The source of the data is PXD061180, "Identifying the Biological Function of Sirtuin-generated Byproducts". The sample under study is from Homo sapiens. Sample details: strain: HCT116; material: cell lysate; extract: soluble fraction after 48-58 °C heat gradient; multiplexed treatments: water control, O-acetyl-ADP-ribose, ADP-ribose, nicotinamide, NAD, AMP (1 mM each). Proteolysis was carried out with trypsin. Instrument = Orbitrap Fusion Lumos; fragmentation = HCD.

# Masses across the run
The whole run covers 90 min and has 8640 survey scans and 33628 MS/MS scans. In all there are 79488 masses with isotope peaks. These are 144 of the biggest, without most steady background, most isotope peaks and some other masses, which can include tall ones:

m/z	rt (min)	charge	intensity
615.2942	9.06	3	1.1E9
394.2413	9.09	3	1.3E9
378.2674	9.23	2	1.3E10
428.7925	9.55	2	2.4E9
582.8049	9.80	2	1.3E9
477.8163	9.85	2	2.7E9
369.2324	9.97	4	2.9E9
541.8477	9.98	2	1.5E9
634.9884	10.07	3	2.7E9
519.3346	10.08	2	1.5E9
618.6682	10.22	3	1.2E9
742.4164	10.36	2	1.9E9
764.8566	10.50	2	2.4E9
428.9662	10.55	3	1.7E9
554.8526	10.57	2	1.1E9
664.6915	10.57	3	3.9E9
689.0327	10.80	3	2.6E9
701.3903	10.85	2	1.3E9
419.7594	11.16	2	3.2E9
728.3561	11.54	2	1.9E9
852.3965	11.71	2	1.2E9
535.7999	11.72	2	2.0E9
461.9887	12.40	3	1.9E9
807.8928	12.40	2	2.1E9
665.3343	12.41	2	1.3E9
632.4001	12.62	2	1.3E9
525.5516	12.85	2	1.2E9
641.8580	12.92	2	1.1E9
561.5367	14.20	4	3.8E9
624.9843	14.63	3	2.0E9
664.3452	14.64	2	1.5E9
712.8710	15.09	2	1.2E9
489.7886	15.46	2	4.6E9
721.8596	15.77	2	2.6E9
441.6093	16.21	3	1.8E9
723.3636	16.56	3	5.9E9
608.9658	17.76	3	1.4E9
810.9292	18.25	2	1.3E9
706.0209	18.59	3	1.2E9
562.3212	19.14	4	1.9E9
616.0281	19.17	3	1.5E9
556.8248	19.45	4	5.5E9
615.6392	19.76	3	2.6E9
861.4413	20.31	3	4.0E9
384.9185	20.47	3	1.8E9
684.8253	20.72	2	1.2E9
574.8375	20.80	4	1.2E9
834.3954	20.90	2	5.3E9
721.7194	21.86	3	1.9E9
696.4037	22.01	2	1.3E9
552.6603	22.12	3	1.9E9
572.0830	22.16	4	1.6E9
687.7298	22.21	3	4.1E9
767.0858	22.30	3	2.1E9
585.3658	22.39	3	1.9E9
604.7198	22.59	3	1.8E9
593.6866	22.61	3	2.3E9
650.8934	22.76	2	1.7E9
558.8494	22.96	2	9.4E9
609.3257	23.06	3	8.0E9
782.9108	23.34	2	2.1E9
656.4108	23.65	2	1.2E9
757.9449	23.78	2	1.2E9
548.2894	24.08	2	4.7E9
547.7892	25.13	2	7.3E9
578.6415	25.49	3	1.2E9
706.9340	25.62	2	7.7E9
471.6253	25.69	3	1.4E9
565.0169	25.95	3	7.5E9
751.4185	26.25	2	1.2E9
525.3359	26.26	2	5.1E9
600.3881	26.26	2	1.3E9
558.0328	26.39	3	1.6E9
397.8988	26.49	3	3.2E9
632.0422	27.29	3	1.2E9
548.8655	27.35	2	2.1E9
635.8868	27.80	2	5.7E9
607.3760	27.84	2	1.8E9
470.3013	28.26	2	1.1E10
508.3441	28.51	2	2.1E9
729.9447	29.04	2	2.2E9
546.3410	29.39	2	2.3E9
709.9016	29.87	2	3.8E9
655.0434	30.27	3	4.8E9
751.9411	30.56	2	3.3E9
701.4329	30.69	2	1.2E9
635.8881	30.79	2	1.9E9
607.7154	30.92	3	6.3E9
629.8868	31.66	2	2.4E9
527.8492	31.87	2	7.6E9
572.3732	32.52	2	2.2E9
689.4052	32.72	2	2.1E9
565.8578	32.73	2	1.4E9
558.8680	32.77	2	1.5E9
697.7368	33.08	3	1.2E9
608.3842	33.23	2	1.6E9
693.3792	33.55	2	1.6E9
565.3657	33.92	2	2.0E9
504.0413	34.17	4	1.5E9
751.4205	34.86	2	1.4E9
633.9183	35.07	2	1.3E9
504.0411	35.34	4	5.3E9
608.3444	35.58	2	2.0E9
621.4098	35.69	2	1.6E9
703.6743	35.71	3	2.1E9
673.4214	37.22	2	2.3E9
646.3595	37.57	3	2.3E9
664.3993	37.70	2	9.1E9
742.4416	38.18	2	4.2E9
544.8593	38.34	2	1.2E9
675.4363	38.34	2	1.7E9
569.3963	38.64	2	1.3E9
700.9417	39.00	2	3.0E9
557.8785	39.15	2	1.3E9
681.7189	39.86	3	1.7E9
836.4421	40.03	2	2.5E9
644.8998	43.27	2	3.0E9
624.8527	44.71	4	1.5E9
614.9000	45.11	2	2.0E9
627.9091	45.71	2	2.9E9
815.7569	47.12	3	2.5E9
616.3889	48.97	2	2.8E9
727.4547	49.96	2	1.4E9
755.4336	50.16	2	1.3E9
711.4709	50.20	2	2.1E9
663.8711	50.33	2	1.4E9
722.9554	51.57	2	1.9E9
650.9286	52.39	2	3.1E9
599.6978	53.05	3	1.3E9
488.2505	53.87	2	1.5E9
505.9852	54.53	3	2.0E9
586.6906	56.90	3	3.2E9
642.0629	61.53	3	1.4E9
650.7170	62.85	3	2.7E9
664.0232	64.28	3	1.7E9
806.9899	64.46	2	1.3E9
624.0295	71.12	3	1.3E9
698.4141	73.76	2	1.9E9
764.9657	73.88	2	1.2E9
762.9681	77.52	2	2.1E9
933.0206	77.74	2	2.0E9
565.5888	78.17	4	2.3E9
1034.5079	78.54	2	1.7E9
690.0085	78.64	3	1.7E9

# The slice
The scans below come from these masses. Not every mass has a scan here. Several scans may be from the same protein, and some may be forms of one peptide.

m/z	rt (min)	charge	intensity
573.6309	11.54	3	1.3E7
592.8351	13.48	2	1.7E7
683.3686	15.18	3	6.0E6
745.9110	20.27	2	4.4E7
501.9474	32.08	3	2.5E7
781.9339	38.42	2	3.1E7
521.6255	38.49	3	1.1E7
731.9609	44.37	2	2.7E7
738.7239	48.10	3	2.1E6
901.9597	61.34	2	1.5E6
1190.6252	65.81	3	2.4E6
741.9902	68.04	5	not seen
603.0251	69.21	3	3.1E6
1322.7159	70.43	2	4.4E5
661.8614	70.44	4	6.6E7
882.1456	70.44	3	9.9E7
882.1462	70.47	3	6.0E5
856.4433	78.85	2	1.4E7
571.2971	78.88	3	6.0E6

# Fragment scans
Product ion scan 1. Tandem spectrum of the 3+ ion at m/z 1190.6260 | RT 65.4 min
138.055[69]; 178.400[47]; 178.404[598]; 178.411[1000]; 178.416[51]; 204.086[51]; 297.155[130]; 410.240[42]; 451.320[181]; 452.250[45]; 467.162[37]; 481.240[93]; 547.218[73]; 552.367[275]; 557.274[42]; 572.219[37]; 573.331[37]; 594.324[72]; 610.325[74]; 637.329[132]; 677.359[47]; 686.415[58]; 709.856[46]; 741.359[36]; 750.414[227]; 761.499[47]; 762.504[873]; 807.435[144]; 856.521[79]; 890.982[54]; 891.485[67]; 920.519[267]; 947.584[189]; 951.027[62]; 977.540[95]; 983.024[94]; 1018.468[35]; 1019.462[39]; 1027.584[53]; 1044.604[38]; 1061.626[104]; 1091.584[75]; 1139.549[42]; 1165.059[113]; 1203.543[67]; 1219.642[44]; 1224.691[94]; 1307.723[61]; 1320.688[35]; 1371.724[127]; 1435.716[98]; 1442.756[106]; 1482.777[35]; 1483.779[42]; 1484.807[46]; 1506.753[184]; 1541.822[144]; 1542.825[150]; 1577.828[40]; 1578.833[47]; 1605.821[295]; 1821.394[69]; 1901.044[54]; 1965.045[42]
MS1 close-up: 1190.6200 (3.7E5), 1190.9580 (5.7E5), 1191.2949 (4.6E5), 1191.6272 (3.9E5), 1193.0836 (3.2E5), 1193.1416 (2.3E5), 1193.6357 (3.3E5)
Proposed peptide: [+304.2071]-M[+15.9949]GQLGLGNQTDAVPSPAQIM[+15.9949]YNGQPITK[+304.2071]
ID confidence: 99%
Protein: Protein RCC2 (RCC2, Q9P258)
Ion assignments:
ion	m/z
y4	762.504
b13	1605.821
y2	552.367
b6	920.519
b4	750.414
y6	947.584
b12	1506.753
y1	451.320
b13-CH4SO isotope	1542.825
b13-CH4SO	1541.822
b5	807.435
b3	637.329
int. PAQ	297.155
y9	1371.724
b12-CH4SO	1442.756
y7	1061.626
b11	1435.716
b7	977.540
y8	1224.691
y15++	983.024
int. PSPAQ	481.240
b6-CH4SO	856.521
b8	1091.584
int. PSPAQI	594.324
y13++ isotope	891.485
y15-CH4SO++	951.027
y9-CH4SO	1307.723
b4-CH4SO	686.415
y13++	890.982
y15-CH4SO	1901.044
b8-CH4SO	1027.584
a13 isotope	1578.833
y9-H2O++	677.359
y10	1484.807
b1	452.250
b9	1219.642
int. PAQIM[+15.9949]	557.274
y15	1965.045
int. PAQI	410.240
a13	1577.828
y7-NH3	1044.604
b3-CH4SO	573.331
b10	1320.688

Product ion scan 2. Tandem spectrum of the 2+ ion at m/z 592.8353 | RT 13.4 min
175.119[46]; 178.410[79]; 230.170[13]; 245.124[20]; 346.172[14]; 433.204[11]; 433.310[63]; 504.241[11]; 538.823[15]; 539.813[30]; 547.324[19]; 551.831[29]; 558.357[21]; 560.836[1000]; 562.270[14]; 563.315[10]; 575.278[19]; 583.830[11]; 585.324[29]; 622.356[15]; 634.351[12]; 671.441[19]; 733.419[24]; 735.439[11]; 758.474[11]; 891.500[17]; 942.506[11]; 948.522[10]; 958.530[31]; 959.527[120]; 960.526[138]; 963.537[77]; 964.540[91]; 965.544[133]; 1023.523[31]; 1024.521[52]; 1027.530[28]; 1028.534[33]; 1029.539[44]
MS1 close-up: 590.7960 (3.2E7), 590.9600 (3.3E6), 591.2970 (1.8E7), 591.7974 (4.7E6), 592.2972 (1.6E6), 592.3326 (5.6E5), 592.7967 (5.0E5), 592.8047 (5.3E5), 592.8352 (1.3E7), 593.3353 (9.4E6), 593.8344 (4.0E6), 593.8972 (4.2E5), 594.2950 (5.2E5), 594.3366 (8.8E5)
Proposed peptide: [+304.2071]-M[+15.9949]VALSTSR
ID confidence: 90%
Protein: Queuine tRNA-ribosyltransferase catalytic subunit 1 (QTRT1, Q9BXR0)
Ion assignments:
ion	m/z
parent-CH4SO++	560.836
y1	175.119
y7	733.419
b3-CH4SO	558.357
y2-NH3	245.124
b4-CH4SO	671.441
b3	622.356
y3-NH3	346.172
y6	634.351
y4-NH3	433.204
b5-CH4SO	758.474
parent-H2O++	583.830
b4	735.439
y5	563.315

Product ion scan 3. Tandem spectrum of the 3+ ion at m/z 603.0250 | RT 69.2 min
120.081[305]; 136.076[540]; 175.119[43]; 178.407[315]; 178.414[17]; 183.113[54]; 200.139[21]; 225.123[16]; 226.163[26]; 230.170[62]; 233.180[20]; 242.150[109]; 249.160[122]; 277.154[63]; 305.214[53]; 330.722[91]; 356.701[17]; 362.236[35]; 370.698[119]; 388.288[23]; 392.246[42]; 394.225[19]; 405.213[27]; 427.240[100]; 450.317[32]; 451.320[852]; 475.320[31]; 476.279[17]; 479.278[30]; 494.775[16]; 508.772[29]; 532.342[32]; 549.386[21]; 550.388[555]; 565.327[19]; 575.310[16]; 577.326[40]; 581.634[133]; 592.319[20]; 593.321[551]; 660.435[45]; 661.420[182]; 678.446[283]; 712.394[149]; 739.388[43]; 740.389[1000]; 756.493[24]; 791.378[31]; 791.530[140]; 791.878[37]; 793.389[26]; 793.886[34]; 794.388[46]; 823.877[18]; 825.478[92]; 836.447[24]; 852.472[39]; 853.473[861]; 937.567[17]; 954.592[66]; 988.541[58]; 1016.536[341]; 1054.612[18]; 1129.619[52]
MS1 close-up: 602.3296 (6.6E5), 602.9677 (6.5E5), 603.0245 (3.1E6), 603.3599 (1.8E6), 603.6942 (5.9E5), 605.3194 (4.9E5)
Proposed peptide: [+304.2071]-SSNFLYLQVK[+304.2071]
ID confidence: 99%
Protein: Protein HTATIP2 (HTATIP2, Q9BUP3)
Ion assignments:
ion	m/z
b4	740.389
b5	853.473
y1	451.320
y2	550.388
b3	593.321
immonium Y	136.076
b6	1016.536
immonium F	120.081
y3	678.446
y3-NH3	661.420
a4	712.394
y4	791.530
int. LY-CO	249.160
int. LQ	242.150
a5	825.478
y5	954.592
int. LY	277.154
a6	988.541
whole tag	305.214
b7	1129.619
y3-H2O	660.435
b1	392.246
b2	479.278
int. YLQ	405.213
y1++	226.163
b5-NH3	836.447
a3	565.327
y5-NH3	937.567
b3-H2O	575.310

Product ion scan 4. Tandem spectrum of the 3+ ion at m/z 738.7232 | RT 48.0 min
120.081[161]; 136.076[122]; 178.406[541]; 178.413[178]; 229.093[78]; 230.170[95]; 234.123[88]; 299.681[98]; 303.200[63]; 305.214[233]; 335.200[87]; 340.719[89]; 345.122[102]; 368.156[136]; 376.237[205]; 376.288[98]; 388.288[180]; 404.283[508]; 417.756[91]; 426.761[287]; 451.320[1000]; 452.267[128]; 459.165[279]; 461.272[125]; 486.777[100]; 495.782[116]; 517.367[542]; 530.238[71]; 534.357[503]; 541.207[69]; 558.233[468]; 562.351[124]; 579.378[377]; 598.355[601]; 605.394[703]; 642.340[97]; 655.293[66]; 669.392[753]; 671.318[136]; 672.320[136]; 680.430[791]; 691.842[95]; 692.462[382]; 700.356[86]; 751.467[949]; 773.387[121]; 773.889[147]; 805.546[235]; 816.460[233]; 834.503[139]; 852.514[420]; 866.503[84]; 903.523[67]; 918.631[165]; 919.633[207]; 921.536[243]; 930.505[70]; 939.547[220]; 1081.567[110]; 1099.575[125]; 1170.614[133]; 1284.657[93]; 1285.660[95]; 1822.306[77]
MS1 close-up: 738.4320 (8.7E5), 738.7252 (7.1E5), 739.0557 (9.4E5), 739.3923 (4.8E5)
Proposed peptide: [+304.2071]-VLYATSC[+57.0215]ANNFAM[+15.9949]K[+304.2071]
ID confidence: 99%
Protein: DNA polymerase epsilon subunit 3 (POLE3, Q9NRF9)
Ion assignments:
ion	m/z
y1	451.320
b4	751.467
b3	680.430
y3	669.392
y3-CH4SO	605.394
y2	598.355
b2	517.367
b1	404.283
y2-CH4SO	534.357
b5	852.514
b6-H2O	921.536
y4	816.460
whole tag	305.214
b6	939.547
immonium F	120.081
b5-H2O	834.503
b8	1170.614
b7	1099.575
immonium Y	136.076
b7-H2O	1081.567
y2++	299.681
a1	376.288
b9 isotope	1285.660
b9	1284.657
y3++	335.200
y5-CH4SO	866.503
int. NN	229.093
y5	930.505
y3-CH4SO++	303.200

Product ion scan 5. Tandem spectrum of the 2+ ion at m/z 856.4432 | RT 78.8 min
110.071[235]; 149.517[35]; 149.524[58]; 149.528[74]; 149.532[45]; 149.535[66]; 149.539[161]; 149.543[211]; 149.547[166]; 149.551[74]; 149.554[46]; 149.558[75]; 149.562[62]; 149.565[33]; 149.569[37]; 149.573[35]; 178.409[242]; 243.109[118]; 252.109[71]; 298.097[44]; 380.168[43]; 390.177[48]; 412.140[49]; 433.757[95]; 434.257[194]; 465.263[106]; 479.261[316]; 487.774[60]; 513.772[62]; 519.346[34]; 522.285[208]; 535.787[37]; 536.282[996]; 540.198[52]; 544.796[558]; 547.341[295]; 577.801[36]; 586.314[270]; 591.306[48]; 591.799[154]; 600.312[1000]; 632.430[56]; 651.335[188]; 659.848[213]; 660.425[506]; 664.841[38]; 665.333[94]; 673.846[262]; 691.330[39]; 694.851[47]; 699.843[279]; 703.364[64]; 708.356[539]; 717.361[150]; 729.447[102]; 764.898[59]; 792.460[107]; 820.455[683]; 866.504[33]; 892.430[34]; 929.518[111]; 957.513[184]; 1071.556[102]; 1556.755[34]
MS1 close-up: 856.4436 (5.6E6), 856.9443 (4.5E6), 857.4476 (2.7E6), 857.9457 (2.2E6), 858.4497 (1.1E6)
Proposed peptide: [+304.2071]-ELIC[+57.0215]HNQFSLF
ID confidence: 99%
Protein: Peroxisomal multifunctional enzyme type 2 (HSD17B4, P51659)
Ion assignments:
ion	m/z
b7++	600.312
b6++	536.282
b4	820.455
b9-H2O++	708.356
b3	660.425
b5++	479.261
b2	547.341
b8++	673.846
immonium H	110.071
b1	434.257
b5	957.513
b7-NH3++	591.799
b9++	717.361
int. NQ	243.109
a5	929.518
a4	792.460
b6	1071.556
b8-NH3++	665.333
int. HN	252.109
b10-H2O++	764.898
a3	632.430
int. C[+57.0215]HNQ	540.198
int. C[+57.0215]HN	412.140
b7-H2O++	591.306
int. NQF	390.177
int. C[+57.0215]H	298.097
int. HNQ	380.168
b8-H2O++	664.841
a2	519.346
y7	892.430

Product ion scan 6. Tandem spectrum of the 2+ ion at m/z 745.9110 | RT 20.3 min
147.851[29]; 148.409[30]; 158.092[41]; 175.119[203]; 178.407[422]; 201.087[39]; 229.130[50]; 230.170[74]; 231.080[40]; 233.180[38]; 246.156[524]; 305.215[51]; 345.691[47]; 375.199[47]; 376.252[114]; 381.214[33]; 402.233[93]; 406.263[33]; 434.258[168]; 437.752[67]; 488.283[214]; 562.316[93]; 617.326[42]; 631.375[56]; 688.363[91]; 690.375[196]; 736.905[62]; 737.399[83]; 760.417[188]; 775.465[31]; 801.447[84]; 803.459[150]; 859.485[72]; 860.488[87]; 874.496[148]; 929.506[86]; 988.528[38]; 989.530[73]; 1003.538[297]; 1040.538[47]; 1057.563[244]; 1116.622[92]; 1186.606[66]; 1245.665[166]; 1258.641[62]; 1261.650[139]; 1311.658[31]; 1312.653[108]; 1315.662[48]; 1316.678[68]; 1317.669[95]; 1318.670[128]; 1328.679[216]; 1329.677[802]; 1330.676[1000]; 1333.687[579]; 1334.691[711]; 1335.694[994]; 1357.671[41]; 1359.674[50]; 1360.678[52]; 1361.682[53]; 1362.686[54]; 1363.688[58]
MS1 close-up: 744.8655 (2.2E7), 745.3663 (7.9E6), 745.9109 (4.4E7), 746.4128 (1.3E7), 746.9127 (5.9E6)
Proposed peptide: [+304.2071]-EQQLAEIEAR
ID confidence: 99%
Protein: BOS complex subunit NOMO1 (NOMO1, Q15155) (or a close relative)
Ion assignments:
ion	m/z
y2	246.156
b6	1003.538
y9	1057.563
y4	488.283
y1	175.119
b3	690.375
b1	434.258
b8	1245.665
b4	803.459
b5	874.496
b2	562.316
b7	1116.622
y6	688.363
y8	929.506
y7	801.447
parent-NH3++	737.399
parent-H2O++	736.905
whole tag	305.215
y2-NH3	229.130
y9-NH3	1040.538
y3	375.199
y5	617.326
y1-NH3	158.092
a1	406.263
a4	775.465

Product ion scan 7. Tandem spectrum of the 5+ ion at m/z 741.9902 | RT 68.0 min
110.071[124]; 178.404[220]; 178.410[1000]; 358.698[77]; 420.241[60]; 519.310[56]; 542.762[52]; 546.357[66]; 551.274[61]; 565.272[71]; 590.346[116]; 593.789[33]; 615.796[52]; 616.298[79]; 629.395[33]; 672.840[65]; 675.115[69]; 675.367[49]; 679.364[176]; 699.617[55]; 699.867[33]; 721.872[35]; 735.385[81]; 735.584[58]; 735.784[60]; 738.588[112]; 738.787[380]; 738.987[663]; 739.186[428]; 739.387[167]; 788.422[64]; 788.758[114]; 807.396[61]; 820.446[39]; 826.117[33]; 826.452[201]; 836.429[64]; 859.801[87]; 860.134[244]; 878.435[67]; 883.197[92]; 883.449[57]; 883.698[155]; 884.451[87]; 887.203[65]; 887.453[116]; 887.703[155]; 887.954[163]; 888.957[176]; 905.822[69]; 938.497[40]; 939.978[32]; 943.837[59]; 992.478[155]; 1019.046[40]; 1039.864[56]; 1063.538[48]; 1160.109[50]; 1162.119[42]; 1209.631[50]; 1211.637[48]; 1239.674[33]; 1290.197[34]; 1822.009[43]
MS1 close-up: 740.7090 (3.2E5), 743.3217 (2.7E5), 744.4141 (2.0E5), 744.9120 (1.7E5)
Proposed peptide: [+304.2071]-DVAC[+57.0215]GANHTLVLDSQK[+304.2071]RVFSWGFGGYGR
ID confidence: 90%
Protein: Protein RCC2 (RCC2, Q9P258)
Ion assignments:
ion	m/z
parent-NH3^5 2nd isotope	738.987
parent-NH3^5 3rd isotope	739.186
parent-NH3^5 isotope	738.787
y20+++ isotope	860.134
y15+++	679.364
b7	992.478
immonium H	110.071
b3	590.346
y18+++ isotope	788.758
parent-NH3^5	738.588
y20+++	859.801
b8++	565.272
b6	878.435
y18+++	788.422
b5	807.396
b1	420.241
b2	519.310
b9++	615.796
b11++	721.872
y19+++	826.117

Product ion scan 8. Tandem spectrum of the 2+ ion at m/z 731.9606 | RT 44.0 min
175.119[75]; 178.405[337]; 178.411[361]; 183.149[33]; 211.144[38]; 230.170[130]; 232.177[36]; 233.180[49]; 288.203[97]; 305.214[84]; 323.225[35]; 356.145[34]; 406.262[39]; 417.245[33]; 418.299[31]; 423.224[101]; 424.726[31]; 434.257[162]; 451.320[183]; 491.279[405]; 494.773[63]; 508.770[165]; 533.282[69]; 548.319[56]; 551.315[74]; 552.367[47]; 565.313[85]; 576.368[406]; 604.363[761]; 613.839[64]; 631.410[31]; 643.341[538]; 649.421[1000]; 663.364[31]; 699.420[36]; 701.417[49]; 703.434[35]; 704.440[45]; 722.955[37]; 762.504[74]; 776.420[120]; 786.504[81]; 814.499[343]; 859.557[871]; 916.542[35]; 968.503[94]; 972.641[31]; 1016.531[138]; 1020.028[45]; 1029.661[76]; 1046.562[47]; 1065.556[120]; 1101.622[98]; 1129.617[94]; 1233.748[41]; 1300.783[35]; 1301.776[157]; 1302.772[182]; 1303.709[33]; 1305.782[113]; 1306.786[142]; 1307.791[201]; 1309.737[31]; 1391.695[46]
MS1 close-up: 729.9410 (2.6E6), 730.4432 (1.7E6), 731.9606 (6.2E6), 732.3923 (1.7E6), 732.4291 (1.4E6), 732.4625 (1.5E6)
Proposed peptide: [+304.2071]-EGIPLPTK[+304.2071]
ID confidence: 99%
Protein: Large ribosomal subunit protein uL11m (MRPL11, Q9Y3B7)
Ion assignments:
ion	m/z
y3	649.421
y5	859.557
b3	604.363
a3	576.368
b2	491.279
b5	814.499
y1	451.320
b1	434.257
whole tag	305.214
a5	786.504
y7	1029.661
y4	762.504
b4	701.417
y2	552.367
a1	406.262
int. IP	211.144
parent-H2O++	722.955
int. IP-CO	183.149
y6	972.641
y3-H2O	631.410
Likely also present: [+304.2071]-RAPEEELPPLDPEEIR, charge 3, m/z 732.06; its peaks: y1 175.119, y2 288.203, y3 417.245, y5 643.341, y8 968.503, b6 1016.531, y9 1065.556, b7 1129.617

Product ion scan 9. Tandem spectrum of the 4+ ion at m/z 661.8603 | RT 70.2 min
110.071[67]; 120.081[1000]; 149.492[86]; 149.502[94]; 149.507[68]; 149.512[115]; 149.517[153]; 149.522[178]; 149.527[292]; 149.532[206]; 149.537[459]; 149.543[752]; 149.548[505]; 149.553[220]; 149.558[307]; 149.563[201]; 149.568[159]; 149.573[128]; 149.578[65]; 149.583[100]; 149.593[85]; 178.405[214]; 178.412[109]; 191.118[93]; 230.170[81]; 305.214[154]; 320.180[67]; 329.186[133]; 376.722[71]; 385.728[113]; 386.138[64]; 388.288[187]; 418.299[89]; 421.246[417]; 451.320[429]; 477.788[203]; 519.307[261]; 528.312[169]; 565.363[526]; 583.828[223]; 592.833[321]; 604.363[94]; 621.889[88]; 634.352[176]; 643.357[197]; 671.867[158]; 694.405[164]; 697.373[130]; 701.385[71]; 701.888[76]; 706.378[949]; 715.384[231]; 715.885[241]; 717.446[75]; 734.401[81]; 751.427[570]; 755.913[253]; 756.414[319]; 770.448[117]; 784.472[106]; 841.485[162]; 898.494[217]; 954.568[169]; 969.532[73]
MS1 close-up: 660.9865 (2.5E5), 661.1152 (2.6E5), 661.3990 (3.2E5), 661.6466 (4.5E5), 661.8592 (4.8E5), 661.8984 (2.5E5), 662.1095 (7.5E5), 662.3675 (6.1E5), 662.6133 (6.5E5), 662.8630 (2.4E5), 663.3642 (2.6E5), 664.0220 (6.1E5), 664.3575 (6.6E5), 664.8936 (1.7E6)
Proposed peptide: [+304.2071]-NHTLALTETGSVFAFGENK[+304.2071]
ID confidence: 99%
Protein: Protein RCC2 (RCC2, Q9P258)
Ion assignments:
ion	m/z
immonium F	120.081
b11-H2O++	706.378
y4	751.427
y2	565.363
y1	451.320
b5++	421.246
b8++	592.833
b12-H2O++ isotope	756.414
b7-H2O++	519.307
b12-H2O++	755.913
b11++ isotope	715.885
b11++	715.384
b8-H2O++	583.828
y5	898.494
b6++	477.788
b9++	643.357
b9-H2O++	634.352
b6	954.568
b7++	528.312
y3	694.405
b5	841.485
b10++	671.867
whole tag	305.214
b3++	329.186
b4	770.448
b4++	385.728
y4-NH3	734.401
y6	969.532
b4-H2O++	376.722
immonium H	110.071
b3-H2O++	320.180

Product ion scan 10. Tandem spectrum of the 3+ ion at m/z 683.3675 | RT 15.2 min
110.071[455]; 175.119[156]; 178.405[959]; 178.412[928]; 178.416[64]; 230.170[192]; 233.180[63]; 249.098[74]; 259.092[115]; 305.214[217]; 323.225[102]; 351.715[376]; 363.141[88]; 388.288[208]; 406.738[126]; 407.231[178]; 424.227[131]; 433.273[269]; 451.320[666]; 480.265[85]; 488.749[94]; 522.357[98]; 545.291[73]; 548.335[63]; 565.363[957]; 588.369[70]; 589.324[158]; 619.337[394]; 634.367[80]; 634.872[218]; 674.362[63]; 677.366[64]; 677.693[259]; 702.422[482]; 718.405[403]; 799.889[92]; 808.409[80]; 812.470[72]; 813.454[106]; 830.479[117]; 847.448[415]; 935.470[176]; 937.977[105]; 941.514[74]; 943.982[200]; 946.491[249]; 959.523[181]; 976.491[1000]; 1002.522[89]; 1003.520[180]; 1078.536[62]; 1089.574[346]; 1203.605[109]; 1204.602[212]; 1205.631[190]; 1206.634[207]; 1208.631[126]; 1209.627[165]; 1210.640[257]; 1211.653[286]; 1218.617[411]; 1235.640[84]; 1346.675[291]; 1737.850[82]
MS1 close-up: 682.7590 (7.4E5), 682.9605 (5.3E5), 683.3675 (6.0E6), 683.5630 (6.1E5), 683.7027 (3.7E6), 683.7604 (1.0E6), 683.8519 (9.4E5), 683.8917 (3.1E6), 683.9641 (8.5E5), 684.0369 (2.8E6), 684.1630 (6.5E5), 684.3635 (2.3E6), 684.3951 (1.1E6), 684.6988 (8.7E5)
Proposed peptide: [+304.2071]-QGEVEEIEQHNK[+304.2071]
ID confidence: 99%
Protein: Calcium-binding and coiled-coil domain-containing protein 2 (CALCOCO2, Q13137)
Ion assignments:
ion	m/z
b6	976.491
y2	565.363
y1	451.320
y3	702.422
immonium H	110.071
b5	847.448
b8	1218.617
b4	718.405
b3	619.337
y3++	351.715
b7	1089.574
b9	1346.675
b1	433.273
parent-NH3+++	677.693
whole tag	305.214
y5	959.523
y4-NH3++	407.231
y4	830.479
int. EE	259.092
y4-NH3	813.454
y5++	480.265
y11++	808.409
y5-H2O	941.514
y4-H2O	812.470
parent-H2O+++	677.366
y2-NH3	548.335

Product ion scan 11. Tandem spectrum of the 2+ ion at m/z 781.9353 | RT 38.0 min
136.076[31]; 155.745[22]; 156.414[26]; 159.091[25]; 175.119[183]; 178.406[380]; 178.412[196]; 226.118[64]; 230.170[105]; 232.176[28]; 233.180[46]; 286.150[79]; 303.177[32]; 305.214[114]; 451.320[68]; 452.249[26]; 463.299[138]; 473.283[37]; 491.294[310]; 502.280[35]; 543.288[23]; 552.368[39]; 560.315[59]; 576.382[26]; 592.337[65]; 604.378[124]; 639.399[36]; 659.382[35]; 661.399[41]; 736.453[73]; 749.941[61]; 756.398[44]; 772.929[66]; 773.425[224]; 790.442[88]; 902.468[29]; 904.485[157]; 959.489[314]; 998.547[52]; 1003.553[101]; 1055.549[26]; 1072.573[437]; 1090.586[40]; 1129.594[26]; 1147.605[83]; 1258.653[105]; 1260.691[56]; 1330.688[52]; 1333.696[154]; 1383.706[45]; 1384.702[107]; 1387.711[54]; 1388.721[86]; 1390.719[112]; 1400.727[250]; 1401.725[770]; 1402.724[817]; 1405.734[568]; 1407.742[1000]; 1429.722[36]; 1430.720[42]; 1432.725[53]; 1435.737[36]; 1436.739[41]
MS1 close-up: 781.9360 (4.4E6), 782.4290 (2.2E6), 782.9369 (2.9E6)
Proposed peptide: [+304.2071]-WIGENVSGLQR
ID confidence: 99%
Protein: Coactosin-like protein (COTL1, Q14019)
Ion assignments:
ion	m/z
y10	1072.573
y9	959.489
b1	491.294
y7	773.425
y1	175.119
b5	904.485
a1	463.299
b2	604.378
whole tag	305.214
b6	1003.553
b4	790.442
b8	1147.605
y2-NH3	286.150
parent-H2O++	772.929
y5	560.315
b9	1260.691
y7-NH3	756.398
b3	661.399
b7	1090.586
y4	473.283
y6	659.382
y2	303.177
y8	902.468
b8-H2O	1129.594
a2	576.382
y10-NH3	1055.549
immonium W	159.091
y5-NH3	543.288

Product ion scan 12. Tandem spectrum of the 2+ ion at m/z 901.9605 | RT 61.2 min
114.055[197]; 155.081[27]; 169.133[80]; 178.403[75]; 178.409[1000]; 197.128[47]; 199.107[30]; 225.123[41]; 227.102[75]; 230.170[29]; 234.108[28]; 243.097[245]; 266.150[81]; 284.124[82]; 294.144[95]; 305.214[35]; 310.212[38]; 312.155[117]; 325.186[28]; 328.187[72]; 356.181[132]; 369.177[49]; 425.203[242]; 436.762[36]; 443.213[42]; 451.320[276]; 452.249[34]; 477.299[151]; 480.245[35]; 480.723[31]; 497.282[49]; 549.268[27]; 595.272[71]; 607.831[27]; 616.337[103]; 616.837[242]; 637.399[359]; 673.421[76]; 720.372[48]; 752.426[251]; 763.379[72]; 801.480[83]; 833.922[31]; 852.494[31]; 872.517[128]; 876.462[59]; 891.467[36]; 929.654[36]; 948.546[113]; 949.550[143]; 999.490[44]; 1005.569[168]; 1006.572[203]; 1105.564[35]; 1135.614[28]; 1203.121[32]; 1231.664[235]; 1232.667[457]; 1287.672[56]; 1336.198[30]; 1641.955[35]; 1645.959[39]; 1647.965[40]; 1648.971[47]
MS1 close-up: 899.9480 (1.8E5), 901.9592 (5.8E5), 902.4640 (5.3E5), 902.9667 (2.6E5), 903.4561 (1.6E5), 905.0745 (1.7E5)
Proposed peptide: [+42.0106]-AELSEPEGPVDWK[+304.2071]
ID confidence: 99%
Protein: Pleckstrin homology domain-containing family H member 2 (PLEKHH2, Q8IVE3)
Ion assignments:
ion	m/z
y2	637.399
y1	451.320
y3	752.426
b2	243.097
b4-H2O	425.203
y8	1231.664
y6 isotope	1006.572
b1	114.055
y6	1005.569
b3	356.181
int. PVD	312.155
y5	948.546
y8++	616.337
int. PEG	284.124
a3	328.187
int. PEGPVD	595.272
int. GPVD	369.177
b4	443.213
int. PEGPV	480.245
whole tag	305.214

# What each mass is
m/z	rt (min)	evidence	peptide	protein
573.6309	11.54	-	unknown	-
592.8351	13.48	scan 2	[+304.2071]-M[+15.9949]VALSTSR	QTRT1
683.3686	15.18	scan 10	[+304.2071]-QGEVEEIEQHNK[+304.2071]	CALCOCO2
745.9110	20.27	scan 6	[+304.2071]-EQQLAEIEAR	NOMO1 (or a close relative)
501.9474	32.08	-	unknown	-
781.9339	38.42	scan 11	[+304.2071]-WIGENVSGLQR	COTL1
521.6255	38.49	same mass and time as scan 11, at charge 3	[+304.2071]-WIGENVSGLQR	COTL1
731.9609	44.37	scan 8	[+304.2071]-EGIPLPTK[+304.2071]	MRPL11
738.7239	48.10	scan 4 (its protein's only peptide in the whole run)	[+304.2071]-VLYATSC[+57.0215]ANNFAM[+15.9949]K[+304.2071]	POLE3 (rests on one peptide)
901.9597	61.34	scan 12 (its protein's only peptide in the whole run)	[+42.0106]-AELSEPEGPVDWK[+304.2071]	PLEKHH2 (rests on one peptide)
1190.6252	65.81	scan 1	[+304.2071]-M[+15.9949]GQLGLGNQTDAVPSPAQIM[+15.9949]YNGQPITK[+304.2071]	RCC2
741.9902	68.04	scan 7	[+304.2071]-DVAC[+57.0215]GANHTLVLDSQK[+304.2071]RVFSWGFGGYGR	RCC2
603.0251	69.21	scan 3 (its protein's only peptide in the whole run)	[+304.2071]-SSNFLYLQVK[+304.2071]	HTATIP2 (rests on one peptide)
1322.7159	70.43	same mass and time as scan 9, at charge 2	[+304.2071]-NHTLALTETGSVFAFGENK[+304.2071]	RCC2
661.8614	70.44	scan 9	[+304.2071]-NHTLALTETGSVFAFGENK[+304.2071]	RCC2
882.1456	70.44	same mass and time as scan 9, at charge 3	[+304.2071]-NHTLALTETGSVFAFGENK[+304.2071]	RCC2
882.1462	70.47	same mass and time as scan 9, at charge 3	[+304.2071]-NHTLALTETGSVFAFGENK[+304.2071]	RCC2
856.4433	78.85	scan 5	[+304.2071]-ELIC[+57.0215]HNQFSLF	HSD17B4
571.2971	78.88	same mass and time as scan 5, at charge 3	[+304.2071]-ELIC[+57.0215]HNQFSLF	HSD17B4

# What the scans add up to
- Scans 1, 7 and 9: 3 peptides of Protein RCC2 (RCC2, Q9P258). These scans cover residues 212-258 and 334-361 of its 522 residues.